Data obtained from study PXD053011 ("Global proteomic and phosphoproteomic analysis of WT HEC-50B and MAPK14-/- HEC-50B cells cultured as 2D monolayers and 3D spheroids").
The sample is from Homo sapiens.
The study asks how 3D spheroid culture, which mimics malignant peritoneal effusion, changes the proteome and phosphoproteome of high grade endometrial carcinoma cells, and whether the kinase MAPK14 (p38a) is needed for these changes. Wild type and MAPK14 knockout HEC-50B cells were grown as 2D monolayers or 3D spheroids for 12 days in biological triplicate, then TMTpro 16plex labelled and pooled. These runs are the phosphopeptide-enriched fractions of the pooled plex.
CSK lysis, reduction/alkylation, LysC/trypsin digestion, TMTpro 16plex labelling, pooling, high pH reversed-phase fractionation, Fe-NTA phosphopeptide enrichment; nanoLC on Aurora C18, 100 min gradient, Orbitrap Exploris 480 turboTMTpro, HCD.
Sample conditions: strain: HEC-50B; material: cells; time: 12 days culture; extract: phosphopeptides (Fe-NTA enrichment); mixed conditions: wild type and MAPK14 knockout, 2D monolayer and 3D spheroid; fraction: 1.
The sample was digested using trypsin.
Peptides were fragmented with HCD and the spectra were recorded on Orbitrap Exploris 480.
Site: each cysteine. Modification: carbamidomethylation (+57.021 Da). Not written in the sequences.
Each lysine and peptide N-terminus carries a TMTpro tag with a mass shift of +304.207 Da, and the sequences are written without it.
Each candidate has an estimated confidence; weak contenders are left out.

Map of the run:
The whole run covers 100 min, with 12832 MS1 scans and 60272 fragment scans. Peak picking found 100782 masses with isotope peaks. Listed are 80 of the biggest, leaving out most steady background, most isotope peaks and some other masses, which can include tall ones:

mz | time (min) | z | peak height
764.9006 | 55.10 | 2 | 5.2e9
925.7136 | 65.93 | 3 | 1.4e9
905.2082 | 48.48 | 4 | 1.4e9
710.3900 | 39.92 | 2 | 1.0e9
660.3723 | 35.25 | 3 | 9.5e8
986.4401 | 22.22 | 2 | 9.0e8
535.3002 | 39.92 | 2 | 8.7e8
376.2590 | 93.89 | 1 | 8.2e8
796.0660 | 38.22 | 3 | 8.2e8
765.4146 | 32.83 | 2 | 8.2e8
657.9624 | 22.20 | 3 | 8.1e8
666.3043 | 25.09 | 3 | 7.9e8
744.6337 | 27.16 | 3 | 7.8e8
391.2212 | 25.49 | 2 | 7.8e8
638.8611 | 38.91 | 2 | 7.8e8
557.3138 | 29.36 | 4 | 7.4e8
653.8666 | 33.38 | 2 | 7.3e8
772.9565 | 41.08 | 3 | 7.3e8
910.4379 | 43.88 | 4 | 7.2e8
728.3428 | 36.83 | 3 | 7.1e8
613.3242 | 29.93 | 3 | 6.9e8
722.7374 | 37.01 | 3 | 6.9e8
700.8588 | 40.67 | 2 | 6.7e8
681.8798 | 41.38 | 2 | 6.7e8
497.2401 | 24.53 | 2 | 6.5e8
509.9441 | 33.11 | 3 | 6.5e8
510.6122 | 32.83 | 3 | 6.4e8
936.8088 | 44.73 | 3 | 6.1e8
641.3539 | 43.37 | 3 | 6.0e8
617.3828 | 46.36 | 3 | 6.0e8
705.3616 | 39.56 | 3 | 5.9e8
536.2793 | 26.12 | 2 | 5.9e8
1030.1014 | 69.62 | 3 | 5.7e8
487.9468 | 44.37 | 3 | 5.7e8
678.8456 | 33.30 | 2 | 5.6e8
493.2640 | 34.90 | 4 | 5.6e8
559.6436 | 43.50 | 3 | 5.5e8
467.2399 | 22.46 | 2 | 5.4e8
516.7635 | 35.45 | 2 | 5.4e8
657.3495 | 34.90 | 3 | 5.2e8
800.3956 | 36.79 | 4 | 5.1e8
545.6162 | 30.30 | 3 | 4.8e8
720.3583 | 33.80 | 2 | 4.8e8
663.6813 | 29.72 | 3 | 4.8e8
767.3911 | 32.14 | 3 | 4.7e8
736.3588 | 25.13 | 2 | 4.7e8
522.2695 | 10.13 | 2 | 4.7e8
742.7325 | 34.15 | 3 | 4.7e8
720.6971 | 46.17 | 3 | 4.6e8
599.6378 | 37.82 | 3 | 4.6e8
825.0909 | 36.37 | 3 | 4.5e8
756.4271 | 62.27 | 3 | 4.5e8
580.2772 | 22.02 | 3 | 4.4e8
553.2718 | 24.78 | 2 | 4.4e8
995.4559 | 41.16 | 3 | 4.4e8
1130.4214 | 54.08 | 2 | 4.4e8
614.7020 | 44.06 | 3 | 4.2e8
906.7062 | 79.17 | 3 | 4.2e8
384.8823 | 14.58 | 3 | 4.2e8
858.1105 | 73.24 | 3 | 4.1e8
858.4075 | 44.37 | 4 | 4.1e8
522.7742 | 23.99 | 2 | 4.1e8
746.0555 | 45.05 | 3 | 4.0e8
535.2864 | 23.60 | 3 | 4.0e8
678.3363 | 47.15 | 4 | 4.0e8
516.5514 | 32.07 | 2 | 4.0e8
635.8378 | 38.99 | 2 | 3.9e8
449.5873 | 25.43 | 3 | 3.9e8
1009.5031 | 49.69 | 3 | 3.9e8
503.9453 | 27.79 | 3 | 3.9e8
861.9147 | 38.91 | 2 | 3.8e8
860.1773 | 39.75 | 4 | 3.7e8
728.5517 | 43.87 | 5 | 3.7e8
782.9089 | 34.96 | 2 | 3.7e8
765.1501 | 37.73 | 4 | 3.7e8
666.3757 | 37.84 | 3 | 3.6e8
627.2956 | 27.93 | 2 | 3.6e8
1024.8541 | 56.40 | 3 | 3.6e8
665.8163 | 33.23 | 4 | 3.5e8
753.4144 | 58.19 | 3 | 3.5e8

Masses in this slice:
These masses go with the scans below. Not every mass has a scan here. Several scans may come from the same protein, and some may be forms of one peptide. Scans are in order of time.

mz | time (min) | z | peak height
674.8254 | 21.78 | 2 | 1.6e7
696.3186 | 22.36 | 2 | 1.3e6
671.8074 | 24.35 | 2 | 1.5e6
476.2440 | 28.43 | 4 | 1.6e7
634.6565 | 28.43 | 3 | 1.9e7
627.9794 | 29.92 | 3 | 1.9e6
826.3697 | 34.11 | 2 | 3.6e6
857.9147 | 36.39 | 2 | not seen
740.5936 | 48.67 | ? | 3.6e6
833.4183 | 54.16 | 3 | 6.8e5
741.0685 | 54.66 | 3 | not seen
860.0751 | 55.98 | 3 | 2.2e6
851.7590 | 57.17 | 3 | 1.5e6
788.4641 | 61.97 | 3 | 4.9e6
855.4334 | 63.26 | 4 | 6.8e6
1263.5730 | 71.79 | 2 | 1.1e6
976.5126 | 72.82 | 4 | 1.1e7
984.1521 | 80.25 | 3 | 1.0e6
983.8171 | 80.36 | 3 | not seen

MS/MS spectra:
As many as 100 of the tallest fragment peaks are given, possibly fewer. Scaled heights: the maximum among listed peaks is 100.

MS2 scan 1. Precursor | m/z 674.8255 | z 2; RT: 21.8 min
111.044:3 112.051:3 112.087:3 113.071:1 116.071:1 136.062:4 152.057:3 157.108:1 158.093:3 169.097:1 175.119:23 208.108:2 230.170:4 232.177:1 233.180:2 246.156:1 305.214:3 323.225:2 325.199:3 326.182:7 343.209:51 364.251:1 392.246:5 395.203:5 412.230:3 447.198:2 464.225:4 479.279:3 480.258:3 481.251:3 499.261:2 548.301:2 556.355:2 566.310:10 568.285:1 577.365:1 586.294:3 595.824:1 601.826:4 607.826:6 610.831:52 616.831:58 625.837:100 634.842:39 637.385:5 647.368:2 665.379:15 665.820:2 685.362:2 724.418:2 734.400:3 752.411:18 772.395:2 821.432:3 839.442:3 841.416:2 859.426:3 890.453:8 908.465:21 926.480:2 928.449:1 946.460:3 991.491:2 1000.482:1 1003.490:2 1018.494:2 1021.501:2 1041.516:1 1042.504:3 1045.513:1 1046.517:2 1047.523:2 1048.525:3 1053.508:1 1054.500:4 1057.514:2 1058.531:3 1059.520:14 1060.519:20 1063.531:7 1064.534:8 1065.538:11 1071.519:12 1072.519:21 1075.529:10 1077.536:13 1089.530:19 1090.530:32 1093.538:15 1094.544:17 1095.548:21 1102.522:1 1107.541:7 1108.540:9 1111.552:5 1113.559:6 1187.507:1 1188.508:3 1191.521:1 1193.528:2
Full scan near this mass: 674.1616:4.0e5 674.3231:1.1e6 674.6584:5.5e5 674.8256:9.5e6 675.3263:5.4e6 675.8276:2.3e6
Fragment ions:
112.087: R-NH3 immonium
157.108: y1-H2O
158.093: y1-NH3
175.119: y1
246.156: y2
305.214: cleaved tag
325.199: y3-H2O
326.182: y3-NH3
343.209: y3
364.251: a1
392.246: b1
412.230: y4-H3PO4
479.279: b2
499.261: y5-H3PO4
548.301: b3-H2O
566.310: b3
586.294: y6-H3PO4
625.837: precursor-H3PO4 2+
637.385: a4
647.368: b4-H2O
665.379: b4
665.820: precursor-H2O 2+
685.362: y7-H3PO4
724.418: a5
734.400: b5-H2O
752.411: b5
772.395: y8-H3PO4
821.432: b6-H2O
839.442: b6
859.426: y9-H3PO4
908.465: b7-H3PO4
Candidates:
- SSSVSSS[Phospho]PAR (99%)

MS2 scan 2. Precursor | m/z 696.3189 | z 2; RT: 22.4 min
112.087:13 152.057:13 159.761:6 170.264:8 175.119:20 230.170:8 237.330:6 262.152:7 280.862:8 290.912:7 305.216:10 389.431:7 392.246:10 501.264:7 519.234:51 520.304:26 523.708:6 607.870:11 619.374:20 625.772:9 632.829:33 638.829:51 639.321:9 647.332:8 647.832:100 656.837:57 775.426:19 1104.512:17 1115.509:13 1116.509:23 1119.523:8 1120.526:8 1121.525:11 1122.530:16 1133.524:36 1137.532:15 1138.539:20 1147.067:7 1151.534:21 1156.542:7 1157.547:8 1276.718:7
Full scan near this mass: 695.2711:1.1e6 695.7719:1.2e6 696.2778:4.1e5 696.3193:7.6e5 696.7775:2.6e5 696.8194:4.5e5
Fragment ions:
112.087: R-NH3 immonium
175.119: y1
262.152: y2
305.216: cleaved tag
392.246: b1
519.234: y4
520.304: b2
619.374: b3
647.332: precursor-H3PO4 2+
775.426: b5-H3PO4
Candidates:
- SQVSS[Phospho]PCSR (90%)
- SQVS[Phospho]SPCSR (10%)
Same sequence; the site is what is uncertain.

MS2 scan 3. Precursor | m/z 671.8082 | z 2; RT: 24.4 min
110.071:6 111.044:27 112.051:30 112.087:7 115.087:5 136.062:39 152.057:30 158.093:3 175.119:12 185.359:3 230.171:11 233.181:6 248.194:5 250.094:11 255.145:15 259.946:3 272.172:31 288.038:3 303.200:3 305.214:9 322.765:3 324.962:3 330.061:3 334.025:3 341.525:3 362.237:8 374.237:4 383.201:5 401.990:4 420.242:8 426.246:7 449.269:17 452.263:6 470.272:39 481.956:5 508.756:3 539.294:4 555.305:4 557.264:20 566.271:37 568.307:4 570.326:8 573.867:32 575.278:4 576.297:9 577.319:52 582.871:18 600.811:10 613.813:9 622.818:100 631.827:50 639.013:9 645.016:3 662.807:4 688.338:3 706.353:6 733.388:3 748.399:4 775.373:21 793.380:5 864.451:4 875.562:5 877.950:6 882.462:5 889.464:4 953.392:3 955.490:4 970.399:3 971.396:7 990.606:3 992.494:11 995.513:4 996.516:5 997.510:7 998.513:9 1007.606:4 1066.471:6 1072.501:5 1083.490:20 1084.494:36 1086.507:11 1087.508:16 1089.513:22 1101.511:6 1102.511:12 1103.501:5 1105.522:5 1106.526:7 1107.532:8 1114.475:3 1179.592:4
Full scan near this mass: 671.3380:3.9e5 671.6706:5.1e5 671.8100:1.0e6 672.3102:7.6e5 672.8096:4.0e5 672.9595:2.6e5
Fragment ions:
112.087: R-NH3 immonium
158.093: y1-NH3
175.119: y1
255.145: y2-NH3
272.172: y2
305.214: cleaved tag
362.237: b1
449.269: b2
452.263: y4-H2O
470.272: y4
539.294: y5-H3PO4
622.818: precursor-H3PO4 2+
662.807: precursor-H2O 2+
688.338: b4-H2O
706.353: b4
775.373: b5-H3PO4
970.399: b6
Candidates:
- GSPCS[Phospho]PTPR (98%)

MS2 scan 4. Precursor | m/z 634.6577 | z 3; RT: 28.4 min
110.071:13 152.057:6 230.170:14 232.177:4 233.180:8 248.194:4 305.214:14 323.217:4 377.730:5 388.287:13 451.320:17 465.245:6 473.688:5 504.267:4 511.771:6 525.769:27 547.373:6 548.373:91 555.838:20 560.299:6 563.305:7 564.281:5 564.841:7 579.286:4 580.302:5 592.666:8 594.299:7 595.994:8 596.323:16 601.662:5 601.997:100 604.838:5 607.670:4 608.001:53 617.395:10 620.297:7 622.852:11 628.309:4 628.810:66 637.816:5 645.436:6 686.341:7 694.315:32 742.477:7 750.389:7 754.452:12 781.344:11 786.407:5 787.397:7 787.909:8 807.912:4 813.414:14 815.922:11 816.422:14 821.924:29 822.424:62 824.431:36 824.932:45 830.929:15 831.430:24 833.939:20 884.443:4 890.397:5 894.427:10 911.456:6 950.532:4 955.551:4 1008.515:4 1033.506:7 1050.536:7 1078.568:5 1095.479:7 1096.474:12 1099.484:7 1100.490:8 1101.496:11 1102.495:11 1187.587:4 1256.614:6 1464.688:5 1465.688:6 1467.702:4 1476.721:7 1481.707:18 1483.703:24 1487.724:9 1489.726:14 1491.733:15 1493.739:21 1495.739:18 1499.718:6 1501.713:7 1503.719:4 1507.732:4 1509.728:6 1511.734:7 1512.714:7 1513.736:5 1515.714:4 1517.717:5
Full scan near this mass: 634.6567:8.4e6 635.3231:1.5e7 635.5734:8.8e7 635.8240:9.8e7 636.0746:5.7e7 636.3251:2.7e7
Fragment ions:
110.071: H immonium
305.214: cleaved tag
377.730: y4-H3PO4 2+
451.320: y1
465.245: b1
525.769: b6 2+
548.373: y2
555.838: y7-H3PO4 2+
579.286: b2
594.299: b7 2+
601.997: precursor-H3PO4 3+
617.395: y3-H3PO4
628.810: b8-H3PO4 2+
694.315: b3
754.452: y4-H3PO4
781.344: b4
894.427: b5
1033.506: b6-NH3
1050.536: b6
1187.587: b7
1256.614: b8-H3PO4
Candidates:
- CNDSLRHS[Phospho]PK (99%)

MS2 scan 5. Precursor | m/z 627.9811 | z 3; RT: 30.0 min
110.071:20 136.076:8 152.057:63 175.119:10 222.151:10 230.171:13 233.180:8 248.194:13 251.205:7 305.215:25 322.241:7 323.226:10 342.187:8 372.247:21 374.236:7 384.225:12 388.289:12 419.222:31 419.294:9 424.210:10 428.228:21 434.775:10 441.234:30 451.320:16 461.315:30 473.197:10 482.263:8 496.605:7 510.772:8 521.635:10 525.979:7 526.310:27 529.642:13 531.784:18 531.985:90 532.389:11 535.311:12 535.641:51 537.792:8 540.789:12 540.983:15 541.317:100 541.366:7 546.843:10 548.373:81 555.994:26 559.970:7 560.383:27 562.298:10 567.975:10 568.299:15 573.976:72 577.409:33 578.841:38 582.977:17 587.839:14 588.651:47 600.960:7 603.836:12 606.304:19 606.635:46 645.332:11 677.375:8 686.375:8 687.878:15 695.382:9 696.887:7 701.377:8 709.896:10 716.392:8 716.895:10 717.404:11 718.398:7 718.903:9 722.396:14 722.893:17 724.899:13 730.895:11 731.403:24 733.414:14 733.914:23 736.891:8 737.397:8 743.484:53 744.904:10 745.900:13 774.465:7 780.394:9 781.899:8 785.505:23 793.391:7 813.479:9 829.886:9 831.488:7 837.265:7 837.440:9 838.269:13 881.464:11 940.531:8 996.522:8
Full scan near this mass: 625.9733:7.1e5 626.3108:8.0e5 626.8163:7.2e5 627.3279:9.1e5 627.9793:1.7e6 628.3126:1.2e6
Fragment ions: no ion series assigned
Candidates: no reliable match

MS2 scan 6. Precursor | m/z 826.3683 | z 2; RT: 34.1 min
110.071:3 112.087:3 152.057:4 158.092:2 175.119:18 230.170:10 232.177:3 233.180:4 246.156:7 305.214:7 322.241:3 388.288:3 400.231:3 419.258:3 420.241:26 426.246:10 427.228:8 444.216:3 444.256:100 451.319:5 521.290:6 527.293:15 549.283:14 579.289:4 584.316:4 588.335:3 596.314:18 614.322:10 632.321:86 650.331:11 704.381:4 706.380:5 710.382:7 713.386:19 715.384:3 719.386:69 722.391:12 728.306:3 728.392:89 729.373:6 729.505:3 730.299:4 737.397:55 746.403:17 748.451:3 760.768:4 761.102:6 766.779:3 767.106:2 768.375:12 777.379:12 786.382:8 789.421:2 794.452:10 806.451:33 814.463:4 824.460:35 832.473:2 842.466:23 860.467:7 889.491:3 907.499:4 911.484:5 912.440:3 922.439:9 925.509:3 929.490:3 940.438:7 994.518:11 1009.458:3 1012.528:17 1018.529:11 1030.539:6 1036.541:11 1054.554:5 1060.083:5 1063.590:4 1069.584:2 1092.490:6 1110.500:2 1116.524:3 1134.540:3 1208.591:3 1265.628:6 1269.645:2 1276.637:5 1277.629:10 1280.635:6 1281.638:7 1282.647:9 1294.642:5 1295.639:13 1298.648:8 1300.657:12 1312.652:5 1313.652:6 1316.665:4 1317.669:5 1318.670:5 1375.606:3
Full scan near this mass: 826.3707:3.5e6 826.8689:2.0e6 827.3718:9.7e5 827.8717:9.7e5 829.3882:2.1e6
Fragment ions:
112.087: R-NH3 immonium
158.092: y1-NH3
175.119: y1
246.156: y2
305.214: cleaved tag
420.241: b1
426.246: y4-H2O
427.228: y4-NH3
444.256: y4
521.290: a2
527.293: y5-H3PO4
549.283: b2
614.322: y6-H3PO4
632.321: b3-H3PO4
729.373: b4-H3PO4
730.299: b3
777.379: precursor-H3PO4 2+
824.460: y8-H3PO4
912.440: a5
922.439: y8
929.490: b6-H3PO4
940.438: b5
1009.458: b6-H2O
1110.500: b7-H3PO4
Candidates:
- DET[Phospho]PLST[Phospho]PTAR (98%)

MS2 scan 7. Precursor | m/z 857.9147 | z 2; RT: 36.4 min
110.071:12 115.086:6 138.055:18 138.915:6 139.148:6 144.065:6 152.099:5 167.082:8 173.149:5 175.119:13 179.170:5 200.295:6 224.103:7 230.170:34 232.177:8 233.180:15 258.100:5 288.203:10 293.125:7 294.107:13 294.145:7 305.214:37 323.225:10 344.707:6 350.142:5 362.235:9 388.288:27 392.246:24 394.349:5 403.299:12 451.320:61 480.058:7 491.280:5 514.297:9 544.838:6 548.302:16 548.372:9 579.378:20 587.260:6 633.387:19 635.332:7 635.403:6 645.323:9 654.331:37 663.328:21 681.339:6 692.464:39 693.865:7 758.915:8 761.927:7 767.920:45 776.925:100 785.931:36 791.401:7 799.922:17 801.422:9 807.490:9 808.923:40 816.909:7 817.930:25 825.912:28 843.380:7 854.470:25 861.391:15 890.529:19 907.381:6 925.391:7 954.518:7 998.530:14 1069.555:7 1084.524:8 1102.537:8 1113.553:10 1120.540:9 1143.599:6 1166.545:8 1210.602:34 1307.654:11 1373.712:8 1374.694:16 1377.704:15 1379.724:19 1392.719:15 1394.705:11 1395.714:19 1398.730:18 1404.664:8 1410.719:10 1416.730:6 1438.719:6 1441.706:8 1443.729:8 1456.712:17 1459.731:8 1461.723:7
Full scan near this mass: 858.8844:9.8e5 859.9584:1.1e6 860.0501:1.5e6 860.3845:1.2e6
Fragment ions:
305.214: cleaved tag
392.246: b1
451.320: y1
548.302: b3-H3PO4
579.378: y2
663.328: b4-H3PO4
692.464: y3
807.490: y4
808.923: precursor-H3PO4 2+
825.912: precursor-CH4SO 2+
890.529: y5-CH4SO
925.391: b6-H3PO4
954.518: y5
1069.555: y6
Candidates:
- SSS[Phospho]DM[Oxidation]DLQK (70%)
- SS[Phospho]SDM[Oxidation]DLQK (25%)
Same sequence; the site is what is uncertain.

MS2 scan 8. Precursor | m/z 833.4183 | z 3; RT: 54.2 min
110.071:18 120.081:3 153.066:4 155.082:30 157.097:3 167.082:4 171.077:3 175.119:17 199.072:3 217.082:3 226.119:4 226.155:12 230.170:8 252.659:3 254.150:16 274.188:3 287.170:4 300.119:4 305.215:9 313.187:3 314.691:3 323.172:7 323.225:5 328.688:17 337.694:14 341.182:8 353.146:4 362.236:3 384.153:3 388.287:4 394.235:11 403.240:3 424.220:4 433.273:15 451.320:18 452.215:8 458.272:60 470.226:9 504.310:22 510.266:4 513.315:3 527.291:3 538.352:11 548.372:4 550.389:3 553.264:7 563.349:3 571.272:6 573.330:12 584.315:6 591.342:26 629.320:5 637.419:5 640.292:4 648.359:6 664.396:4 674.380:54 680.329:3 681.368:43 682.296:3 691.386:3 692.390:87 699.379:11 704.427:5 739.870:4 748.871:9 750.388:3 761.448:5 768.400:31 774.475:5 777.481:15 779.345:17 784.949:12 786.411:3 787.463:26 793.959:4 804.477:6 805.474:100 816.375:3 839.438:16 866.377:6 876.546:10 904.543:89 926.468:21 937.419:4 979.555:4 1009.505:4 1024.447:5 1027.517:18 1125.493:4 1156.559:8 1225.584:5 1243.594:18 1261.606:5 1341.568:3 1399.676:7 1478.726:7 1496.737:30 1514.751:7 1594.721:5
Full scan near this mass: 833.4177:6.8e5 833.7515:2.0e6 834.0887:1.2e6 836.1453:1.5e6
Fragment ions:
155.082: internal PG
157.097: internal GV
175.119: y1
199.072: internal SE-H2O
217.082: internal SE
254.150: internal VPG
274.188: y2
305.215: cleaved tag
341.182: internal PGVS
362.236: b1
433.273: b2
458.272: y4
470.226: internal PGVSE
504.310: b3
527.291: y5-H3PO4
563.349: a4
571.272: internal PGVSET
573.330: b4-H2O
584.315: y6-H3PO4
591.342: b4
664.396: a5
674.380: b5-H2O
681.368: y7-H3PO4
682.296: y6
692.390: b5
748.871: y16-H3PO4 2+
768.400: y8-H3PO4
777.481: a6
779.345: y7
787.463: b6-H2O
805.474: b6
839.438: y9-H3PO4
866.377: y8
876.546: a7
904.543: b7
926.468: y10-H3PO4
937.419: y9
1024.447: y10
1027.517: y11-H3PO4
1125.493: y11
1156.559: y12-H3PO4
1243.594: y13-H3PO4
1341.568: y13
1399.676: y15-H3PO4
1496.737: y16-H3PO4
1594.721: y16
Candidates:
- GAASTLVPGVSETSASPGS[Phospho]PSVR (99%)

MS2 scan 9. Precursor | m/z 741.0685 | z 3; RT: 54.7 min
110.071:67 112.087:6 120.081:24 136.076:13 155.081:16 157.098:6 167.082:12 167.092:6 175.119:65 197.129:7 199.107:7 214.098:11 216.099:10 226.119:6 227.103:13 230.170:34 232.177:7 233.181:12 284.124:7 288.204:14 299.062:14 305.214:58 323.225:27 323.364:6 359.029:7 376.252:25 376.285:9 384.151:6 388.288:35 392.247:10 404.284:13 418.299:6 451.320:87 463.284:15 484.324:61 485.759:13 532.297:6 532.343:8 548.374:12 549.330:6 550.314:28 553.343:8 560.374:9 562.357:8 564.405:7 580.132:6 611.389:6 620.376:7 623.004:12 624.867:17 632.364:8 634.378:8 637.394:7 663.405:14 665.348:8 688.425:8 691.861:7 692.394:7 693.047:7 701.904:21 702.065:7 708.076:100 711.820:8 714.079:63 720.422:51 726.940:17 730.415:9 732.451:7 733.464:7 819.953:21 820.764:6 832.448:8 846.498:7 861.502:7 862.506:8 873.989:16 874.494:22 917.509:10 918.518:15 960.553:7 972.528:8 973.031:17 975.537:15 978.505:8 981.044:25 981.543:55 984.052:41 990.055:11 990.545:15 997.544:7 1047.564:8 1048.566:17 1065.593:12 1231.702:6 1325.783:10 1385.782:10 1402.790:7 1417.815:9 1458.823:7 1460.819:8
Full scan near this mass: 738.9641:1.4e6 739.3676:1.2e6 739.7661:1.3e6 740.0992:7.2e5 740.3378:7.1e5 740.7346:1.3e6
Fragment ions:
112.087: R-NH3 immonium
175.119: y1
288.204: y2
305.214: cleaved tag
376.252: b1
463.284: b2
484.324: y4
550.314: b3
553.343: y5-H3PO4
663.405: b4
720.422: b5
846.498: a7
874.494: b7
917.509: b17-H3PO4 2+
1458.823: y15-H3PO4
Candidates:
- ASSLGPGPGELAARS[Phospho]PVLR isolated at M+2 (99%)

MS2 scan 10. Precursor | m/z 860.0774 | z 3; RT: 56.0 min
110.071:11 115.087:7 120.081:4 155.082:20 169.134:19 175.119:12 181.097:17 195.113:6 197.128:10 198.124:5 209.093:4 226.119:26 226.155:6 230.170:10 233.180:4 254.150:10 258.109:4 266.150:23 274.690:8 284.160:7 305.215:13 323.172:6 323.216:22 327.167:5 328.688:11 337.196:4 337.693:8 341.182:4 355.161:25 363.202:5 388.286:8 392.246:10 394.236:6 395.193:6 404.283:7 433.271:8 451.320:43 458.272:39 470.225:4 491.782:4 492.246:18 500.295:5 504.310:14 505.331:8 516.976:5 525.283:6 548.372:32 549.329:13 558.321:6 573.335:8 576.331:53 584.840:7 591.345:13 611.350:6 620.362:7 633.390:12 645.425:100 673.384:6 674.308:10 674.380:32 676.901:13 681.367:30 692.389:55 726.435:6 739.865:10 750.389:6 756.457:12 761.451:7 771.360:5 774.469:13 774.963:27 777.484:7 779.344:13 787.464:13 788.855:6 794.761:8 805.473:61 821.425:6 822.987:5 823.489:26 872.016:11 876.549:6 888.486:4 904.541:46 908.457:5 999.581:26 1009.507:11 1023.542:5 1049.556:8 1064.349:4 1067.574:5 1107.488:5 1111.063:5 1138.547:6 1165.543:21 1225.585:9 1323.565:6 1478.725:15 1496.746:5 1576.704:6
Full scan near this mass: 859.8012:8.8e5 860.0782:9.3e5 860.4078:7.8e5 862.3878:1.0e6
Relative to scan 8, this peptide measures about 79.98 Da heavier. Recurring here: that scan's b3, b4, b5, b6, b7, y1, y4 and y7.
Fragment ions:
175.119: y1
254.150: internal VPG
266.150: internal PSV-H2O
284.160: internal PSV
305.215: cleaved tag
341.182: internal PGVS
433.271: b2
458.272: y4
470.225: internal PGVSE
504.310: b3
573.335: b4-H2O
591.345: b4
674.380: b5-H2O
681.367: y7-H3PO4
692.389: b5
777.484: a6
779.344: y7
787.464: b6-H2O
788.855: y16-H3PO4 2+
805.473: b6
876.549: a7
904.541: b7
1107.488: y11-H3PO4
1323.565: y13-H3PO4
1576.704: y16-H3PO4
Candidates:
- GAASTLVPGVSETSAS[Phospho]PGS[Phospho]PSVR (85%)
- GAASTLVPGVSETS[Phospho]ASPGS[Phospho]PSVR (10%)
Same sequence; the site is what is uncertain.

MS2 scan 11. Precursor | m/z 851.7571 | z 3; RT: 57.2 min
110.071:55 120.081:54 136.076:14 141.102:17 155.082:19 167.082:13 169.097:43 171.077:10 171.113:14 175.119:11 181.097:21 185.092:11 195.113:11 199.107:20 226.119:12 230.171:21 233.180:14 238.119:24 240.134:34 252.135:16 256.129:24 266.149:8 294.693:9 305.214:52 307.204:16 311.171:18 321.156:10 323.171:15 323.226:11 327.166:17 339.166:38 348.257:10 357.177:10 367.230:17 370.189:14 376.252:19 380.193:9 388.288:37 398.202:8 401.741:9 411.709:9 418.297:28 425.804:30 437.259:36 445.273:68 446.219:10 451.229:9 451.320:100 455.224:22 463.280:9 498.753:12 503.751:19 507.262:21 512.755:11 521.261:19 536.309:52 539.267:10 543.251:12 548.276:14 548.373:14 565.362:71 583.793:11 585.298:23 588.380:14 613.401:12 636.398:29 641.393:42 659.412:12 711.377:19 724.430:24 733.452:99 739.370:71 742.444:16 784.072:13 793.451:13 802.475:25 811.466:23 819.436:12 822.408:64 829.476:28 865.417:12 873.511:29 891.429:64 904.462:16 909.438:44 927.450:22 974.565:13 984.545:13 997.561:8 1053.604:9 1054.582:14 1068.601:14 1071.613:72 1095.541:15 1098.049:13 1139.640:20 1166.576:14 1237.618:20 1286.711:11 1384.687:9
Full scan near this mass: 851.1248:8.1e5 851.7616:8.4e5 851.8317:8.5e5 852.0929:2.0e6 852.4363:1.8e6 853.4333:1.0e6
Fragment ions:
120.081: F immonium
141.102: internal PA-CO
167.082: internal SP-H2O
169.097: internal PA
171.113: internal PT-CO
181.097: internal PT-H2O
185.092: internal SP
199.107: internal PT
238.119: internal SPA-H2O
240.134: internal PAA
256.129: internal SPA
305.214: cleaved tag
311.171: internal PAAA
327.166: internal SPAA
348.257: a1
357.177: internal TSPA
367.230: y4 2+
376.252: b1
401.741: y5-H3PO4 2+
437.259: y6-H3PO4 2+
445.273: b2-H3PO4
451.320: y1
536.309: y8-H3PO4 2+
543.251: b2
565.362: y2
585.298: y8 2+
636.398: y3
641.393: b4-H3PO4
711.377: a4
733.452: y4
739.370: b4
742.444: b5-H3PO4
802.475: y5-H3PO4
822.408: b5-H2O
829.476: b6-H3PO4
873.511: y6-H3PO4
909.438: b6-H2O
927.450: b6
974.565: y7-H3PO4
997.561: b8-H3PO4
1068.601: b9-H3PO4
1071.613: y8-H3PO4
1095.541: b8
1139.640: b10-H3PO4
1166.576: b9
1237.618: b10
1286.711: b11-H3PO4
1384.687: b11
Candidates:
- AS[Phospho]PVTSPAAAFPTAS[Phospho]PANK (99%)

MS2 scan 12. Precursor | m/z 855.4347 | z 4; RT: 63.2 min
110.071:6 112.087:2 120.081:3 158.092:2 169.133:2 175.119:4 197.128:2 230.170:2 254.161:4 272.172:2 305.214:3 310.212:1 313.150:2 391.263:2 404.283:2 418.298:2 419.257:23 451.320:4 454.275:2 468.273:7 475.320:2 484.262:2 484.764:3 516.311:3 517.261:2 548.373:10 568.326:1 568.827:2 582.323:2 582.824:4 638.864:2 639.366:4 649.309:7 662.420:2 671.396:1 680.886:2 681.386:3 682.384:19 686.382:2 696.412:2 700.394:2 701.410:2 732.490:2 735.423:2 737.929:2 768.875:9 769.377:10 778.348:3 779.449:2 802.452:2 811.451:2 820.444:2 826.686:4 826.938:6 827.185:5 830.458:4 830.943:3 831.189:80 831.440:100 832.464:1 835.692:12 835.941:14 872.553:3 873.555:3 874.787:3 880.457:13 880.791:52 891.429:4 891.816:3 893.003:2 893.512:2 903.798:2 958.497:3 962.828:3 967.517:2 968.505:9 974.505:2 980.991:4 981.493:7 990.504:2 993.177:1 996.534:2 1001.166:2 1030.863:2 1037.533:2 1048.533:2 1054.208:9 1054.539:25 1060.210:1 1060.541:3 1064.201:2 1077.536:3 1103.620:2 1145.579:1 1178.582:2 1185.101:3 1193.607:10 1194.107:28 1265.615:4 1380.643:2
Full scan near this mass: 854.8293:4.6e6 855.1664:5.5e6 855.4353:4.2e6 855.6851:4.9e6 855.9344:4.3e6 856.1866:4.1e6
Fragment ions:
112.087: R-NH3 immonium
158.092: y1-NH3
175.119: y1
305.214: cleaved tag
310.212: internal LPV
313.150: internal PSQ
391.263: a1
419.257: b1
468.273: b6-H3PO4 2+
516.311: b2
517.261: b6 2+
649.309: y6
680.886: b10-H3PO4 2+
681.386: b10-H3PO4 2+ isotope
682.384: b4-H3PO4
768.875: y14 2+
769.377: y14 2+ isotope
778.348: y7
830.943: precursor-H3PO4 4+
880.457: y24 3+
891.429: y8
893.003: b14-H3PO4 2+
893.512: b14-H3PO4 2+ isotope
980.991: y18 2+
981.493: y18 2+ isotope
990.504: y9
1037.533: y19 2+
1077.536: y10
1178.582: y11
1185.101: y22-NH3 2+
1193.607: y22 2+
1265.615: y12
1380.643: y13
Candidates:
- NPPS[Phospho]PRPSQLPVLDRDSTSVLESCGLGR (99%)

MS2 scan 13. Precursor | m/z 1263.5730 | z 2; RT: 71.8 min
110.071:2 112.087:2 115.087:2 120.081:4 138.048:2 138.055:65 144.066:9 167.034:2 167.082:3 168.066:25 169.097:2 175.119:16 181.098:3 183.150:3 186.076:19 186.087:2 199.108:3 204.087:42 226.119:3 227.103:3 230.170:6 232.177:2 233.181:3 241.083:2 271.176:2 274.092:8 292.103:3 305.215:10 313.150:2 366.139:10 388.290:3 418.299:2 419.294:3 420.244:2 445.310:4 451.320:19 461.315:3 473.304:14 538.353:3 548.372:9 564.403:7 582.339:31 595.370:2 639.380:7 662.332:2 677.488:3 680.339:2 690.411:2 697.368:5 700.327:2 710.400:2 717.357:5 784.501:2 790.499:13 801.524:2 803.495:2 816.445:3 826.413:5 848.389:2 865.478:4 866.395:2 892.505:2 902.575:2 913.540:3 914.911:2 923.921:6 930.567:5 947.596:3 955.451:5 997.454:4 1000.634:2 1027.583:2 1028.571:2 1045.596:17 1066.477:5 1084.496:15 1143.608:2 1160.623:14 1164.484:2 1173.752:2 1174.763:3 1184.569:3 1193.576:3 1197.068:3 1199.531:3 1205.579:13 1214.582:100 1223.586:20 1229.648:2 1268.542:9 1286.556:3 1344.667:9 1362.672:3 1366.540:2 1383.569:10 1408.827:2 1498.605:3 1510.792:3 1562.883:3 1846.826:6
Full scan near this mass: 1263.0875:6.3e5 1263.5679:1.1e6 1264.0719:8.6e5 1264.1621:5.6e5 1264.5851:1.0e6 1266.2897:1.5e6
Fragment ions:
112.087: R-NH3 immonium
120.081: F immonium
175.119: y1
271.176: y2-NH3
305.215: cleaved tag
461.315: b1
582.339: y4
680.339: y5-NH3
697.368: y5
784.501: b4-NH3
801.524: b4
826.413: y6
866.395: b12-H3PO4 2+
902.575: a5
913.540: b5-NH3
923.921: b13-H3PO4 2+
930.567: b5
955.451: y7
997.454: b14-H3PO4 2+
1027.583: b6-H2O
1028.571: b6-NH3
1045.596: b6
1066.477: y8-H2O
1084.496: y8
1143.608: b7-NH3
1160.623: b7
1199.531: y9
1214.582: precursor-H3PO4 2+
1229.648: b8-H3PO4
1268.542: y10-H3PO4
1344.667: b9-H3PO4
1383.569: y11-H3PO4
1498.605: y12-H3PO4
1846.826: b13-H3PO4
Candidates:
- RNLLEDDS[Phospho]DEEEDFFLR (99%)

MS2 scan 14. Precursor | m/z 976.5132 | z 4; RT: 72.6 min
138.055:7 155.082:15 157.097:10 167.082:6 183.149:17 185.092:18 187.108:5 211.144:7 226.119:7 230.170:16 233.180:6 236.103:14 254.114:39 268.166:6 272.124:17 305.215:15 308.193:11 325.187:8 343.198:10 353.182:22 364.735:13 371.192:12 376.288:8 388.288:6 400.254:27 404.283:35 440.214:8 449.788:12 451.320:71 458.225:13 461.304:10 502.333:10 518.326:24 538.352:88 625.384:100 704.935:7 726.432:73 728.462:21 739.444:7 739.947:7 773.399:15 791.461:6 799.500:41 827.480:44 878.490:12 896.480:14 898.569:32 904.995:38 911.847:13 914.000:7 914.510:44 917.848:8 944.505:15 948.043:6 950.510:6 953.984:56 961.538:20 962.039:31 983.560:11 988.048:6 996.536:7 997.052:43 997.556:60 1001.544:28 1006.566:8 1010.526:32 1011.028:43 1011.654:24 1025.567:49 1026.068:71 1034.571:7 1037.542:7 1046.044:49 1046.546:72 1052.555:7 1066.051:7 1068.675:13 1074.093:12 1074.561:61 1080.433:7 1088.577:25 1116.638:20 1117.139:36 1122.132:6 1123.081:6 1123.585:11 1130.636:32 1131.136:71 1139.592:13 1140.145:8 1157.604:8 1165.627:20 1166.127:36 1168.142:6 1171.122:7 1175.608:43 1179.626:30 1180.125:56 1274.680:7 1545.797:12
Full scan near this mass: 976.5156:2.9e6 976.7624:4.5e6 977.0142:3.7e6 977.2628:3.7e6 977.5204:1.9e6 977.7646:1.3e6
Fragment ions:
155.082: internal GP
157.097: internal PS-CO
167.082: internal PS-H2O
183.149: internal PL-CO
185.092: internal PS
187.108: internal SV
211.144: internal PL
226.119: internal AGP
254.114: internal PSS-H2O
268.166: internal GPL
272.124: internal PSS
305.215: cleaved tag
325.187: internal GGPL
371.192: internal PSSV
376.288: a1
404.283: b1
451.320: y1
458.225: internal PSSVS
461.304: b2
518.326: b3
538.352: y2
625.384: y3
704.935: b12 2+
726.432: y4
728.462: b5
739.444: b13-H3PO4 2+
739.947: b13-H3PO4 2+ isotope
773.399: y13 2+
799.500: b6
827.480: y5
898.569: b7
904.995: b16-H3PO4 2+
914.510: y6
953.984: b16 2+
961.538: b17-H3PO4 2+
962.039: b17-H3PO4 2+ isotope
997.052: b18-H3PO4 2+
997.556: b18-H3PO4 2+ isotope
1001.544: y7
1010.526: b17 2+
1011.028: b17 2+ isotope
1011.654: b8
1025.567: b19-H3PO4 2+
1026.068: b19-H3PO4 2+ isotope
1046.044: b18 2+
1046.546: b18 2+ isotope
1066.051: b19-NH3 2+
1068.675: b9
1074.093: b20-H3PO4 2+
1074.561: b19 2+
1088.577: y8
1123.081: b20 2+
1123.585: b20 2+ isotope
1130.636: b21-H3PO4 2+
1131.136: b21-H3PO4 2+ isotope
1157.604: y9-H2O
1175.608: y9
1179.626: b21 2+
1180.125: b21 2+ isotope
1274.680: y10
1545.797: y13
Candidates:
- VGGPLAVLGPSRS[Phospho]SEDLAGPLPSSVSSSSTTSSK (70%)
- VGGPLAVLGPS[Phospho]RSSEDLAGPLPSSVSSSSTTSSK (15%)
- VGGPLAVLGPSRSS[Phospho]EDLAGPLPSSVSSSSTTSSK (15%)
Same sequence; the site is what is uncertain.

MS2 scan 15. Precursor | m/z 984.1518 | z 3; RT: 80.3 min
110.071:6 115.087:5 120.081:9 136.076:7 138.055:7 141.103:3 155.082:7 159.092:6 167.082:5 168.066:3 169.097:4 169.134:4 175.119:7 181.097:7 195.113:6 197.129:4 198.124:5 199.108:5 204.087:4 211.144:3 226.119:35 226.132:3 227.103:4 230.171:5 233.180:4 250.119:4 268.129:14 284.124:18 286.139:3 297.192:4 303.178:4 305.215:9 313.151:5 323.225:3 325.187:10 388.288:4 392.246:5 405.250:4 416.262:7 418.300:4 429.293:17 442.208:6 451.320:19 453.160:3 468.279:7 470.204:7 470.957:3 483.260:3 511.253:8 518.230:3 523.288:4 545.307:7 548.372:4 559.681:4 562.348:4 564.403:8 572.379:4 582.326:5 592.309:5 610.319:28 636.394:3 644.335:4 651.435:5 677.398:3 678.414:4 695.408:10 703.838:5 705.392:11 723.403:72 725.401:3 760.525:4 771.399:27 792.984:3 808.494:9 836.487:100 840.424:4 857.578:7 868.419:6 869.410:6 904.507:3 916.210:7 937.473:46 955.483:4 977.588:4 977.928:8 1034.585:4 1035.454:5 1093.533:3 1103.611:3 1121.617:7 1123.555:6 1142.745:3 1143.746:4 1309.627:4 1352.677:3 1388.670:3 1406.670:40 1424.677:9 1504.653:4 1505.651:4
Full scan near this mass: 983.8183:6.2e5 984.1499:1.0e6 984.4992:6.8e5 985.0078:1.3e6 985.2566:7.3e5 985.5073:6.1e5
Fragment ions:
155.082: internal PG
159.092: W immonium
169.134: internal VP-CO
175.119: y1
181.097: internal PT-H2O
197.129: internal VP
198.124: internal PQ-CO
199.108: internal PT
211.144: internal IP
226.119: internal PQ
227.103: internal PE
268.129: internal PTS-H2O
284.124: internal PGE
286.139: internal PTS
303.178: y3
305.215: cleaved tag
313.151: internal SPQ
325.187: internal PQV
392.246: b1
416.262: y4
470.204: internal PGEW
511.253: internal PTSPQ
518.230: y9 2+
523.288: b2
545.307: y5
582.326: a3
592.309: b3-H2O
610.319: b3
695.408: a4
703.838: y13-H3PO4 2+
705.392: b4-H2O
723.403: b4
771.399: y7
808.494: a5
836.487: b5
840.424: y8-H3PO4
937.473: y9-H3PO4
1034.585: b7
1035.454: y9
1103.611: b8-H2O
1121.617: b8
1123.555: y10-H3PO4
1309.627: y12-H3PO4
1406.670: y13-H3PO4
1504.653: y13
1505.651: y13 isotope
Candidates:
- SMSLIPTSPQVPGEWPS[Phospho]PEELGAR isolated at M+1 (98%)

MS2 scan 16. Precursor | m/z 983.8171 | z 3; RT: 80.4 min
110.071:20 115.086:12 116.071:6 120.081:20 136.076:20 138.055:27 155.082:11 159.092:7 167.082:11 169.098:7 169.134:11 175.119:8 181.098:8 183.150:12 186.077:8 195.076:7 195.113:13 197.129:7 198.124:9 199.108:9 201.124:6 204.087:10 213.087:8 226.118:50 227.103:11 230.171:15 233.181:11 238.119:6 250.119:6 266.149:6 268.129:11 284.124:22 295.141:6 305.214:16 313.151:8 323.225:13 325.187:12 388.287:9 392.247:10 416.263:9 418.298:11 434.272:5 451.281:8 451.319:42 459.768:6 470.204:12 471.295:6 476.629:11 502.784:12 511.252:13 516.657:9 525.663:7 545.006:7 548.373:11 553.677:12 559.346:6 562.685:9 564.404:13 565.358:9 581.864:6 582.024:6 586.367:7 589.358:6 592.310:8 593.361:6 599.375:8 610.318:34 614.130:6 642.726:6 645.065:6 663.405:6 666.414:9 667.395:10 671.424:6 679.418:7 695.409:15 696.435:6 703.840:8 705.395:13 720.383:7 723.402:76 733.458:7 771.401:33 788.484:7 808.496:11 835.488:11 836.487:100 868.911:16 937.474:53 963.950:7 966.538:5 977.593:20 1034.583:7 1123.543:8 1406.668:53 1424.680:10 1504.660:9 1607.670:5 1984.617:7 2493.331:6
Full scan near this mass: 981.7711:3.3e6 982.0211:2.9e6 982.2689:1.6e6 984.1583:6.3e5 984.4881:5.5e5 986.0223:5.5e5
Fragment ions:
159.092: W immonium
175.119: y1
284.124: internal PGE
295.141: internal SPQ-H2O
305.214: cleaved tag
313.151: internal SPQ
325.187: internal PQV
392.247: b1
416.263: y4
470.204: internal PGEW
511.252: internal PTSPQ
592.310: b3-H2O
610.318: b3
695.409: a4
703.840: y13-H3PO4 2+
705.395: b4-H2O
723.402: b4
771.401: y7
808.496: a5
836.487: b5
937.474: y9-H3PO4
1034.583: b7
1123.543: y10-H3PO4
1406.668: y13-H3PO4
1504.660: y13
Candidates:
- SMSLIPTSPQVPGEWPS[Phospho]PEELGAR (90%)

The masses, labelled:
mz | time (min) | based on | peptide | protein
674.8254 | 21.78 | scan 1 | SSSVSSS[Phospho]PAR | DACH1
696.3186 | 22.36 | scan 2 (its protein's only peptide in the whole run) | SQVSS[Phospho]PCSR (site uncertain) | MUTYH (rests on one peptide)
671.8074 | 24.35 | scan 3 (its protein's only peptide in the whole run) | GSPCS[Phospho]PTPR | EPOP (rests on one peptide)
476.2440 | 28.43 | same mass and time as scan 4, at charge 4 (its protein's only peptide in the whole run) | CNDSLRHS[Phospho]PK | SMCHD1 (rests on one peptide)
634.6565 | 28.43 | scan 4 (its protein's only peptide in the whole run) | CNDSLRHS[Phospho]PK | SMCHD1 (rests on one peptide)
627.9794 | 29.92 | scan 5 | unknown | -
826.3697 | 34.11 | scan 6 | DET[Phospho]PLST[Phospho]PTAR | DACH1
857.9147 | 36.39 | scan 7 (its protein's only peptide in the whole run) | SSS[Phospho]DM[Oxidation]DLQK (site uncertain) | SH3D19 (rests on one peptide)
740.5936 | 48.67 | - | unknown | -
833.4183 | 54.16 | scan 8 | GAASTLVPGVSETSASPGS[Phospho]PSVR | SRCAP
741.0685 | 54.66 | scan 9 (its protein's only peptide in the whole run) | ASSLGPGPGELAARS[Phospho]PVLR isolated at M+2 | EPOP (rests on one peptide)
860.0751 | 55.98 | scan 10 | GAASTLVPGVSETSAS[Phospho]PGS[Phospho]PSVR (site uncertain) | SRCAP
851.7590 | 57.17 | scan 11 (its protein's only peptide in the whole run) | AS[Phospho]PVTSPAAAFPTAS[Phospho]PANK | BAZ2A (rests on one peptide)
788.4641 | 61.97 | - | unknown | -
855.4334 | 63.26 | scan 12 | NPPS[Phospho]PRPSQLPVLDRDSTSVLESCGLGR | SRCAP
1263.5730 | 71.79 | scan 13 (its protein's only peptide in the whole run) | RNLLEDDS[Phospho]DEEEDFFLR | VAMP4 (rests on one peptide)
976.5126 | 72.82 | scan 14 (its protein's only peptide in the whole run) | VGGPLAVLGPSRS[Phospho]SEDLAGPLPSSVSSSSTTSSK (site uncertain) | SH2B1 (rests on one peptide)
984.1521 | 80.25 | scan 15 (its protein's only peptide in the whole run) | SMSLIPTSPQVPGEWPS[Phospho]PEELGAR isolated at M+1 | SAMD4B (rests on one peptide)
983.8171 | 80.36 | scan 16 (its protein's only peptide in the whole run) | SMSLIPTSPQVPGEWPS[Phospho]PEELGAR | SAMD4B (rests on one peptide)

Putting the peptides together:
- Scans 1 and 6: 2 peptides of Dachshund homolog 1 (DACH1, Q9UI36). These scans cover residues 513-522 and 576-586 of its 758 residues.
- Scans 3 and 9: 2 peptides of Elongin BC and Polycomb repressive complex 2-associated protein (EPOP, A6NHQ4). These scans cover residues 18-26 and 53-71 of its 379 residues.
- Scans 8, 10 and 12: 2 peptides of Helicase SRCAP (SRCAP, Q6ZRS2). These scans cover residues 2772-2794 and 3013-3040 of its 3230 residues.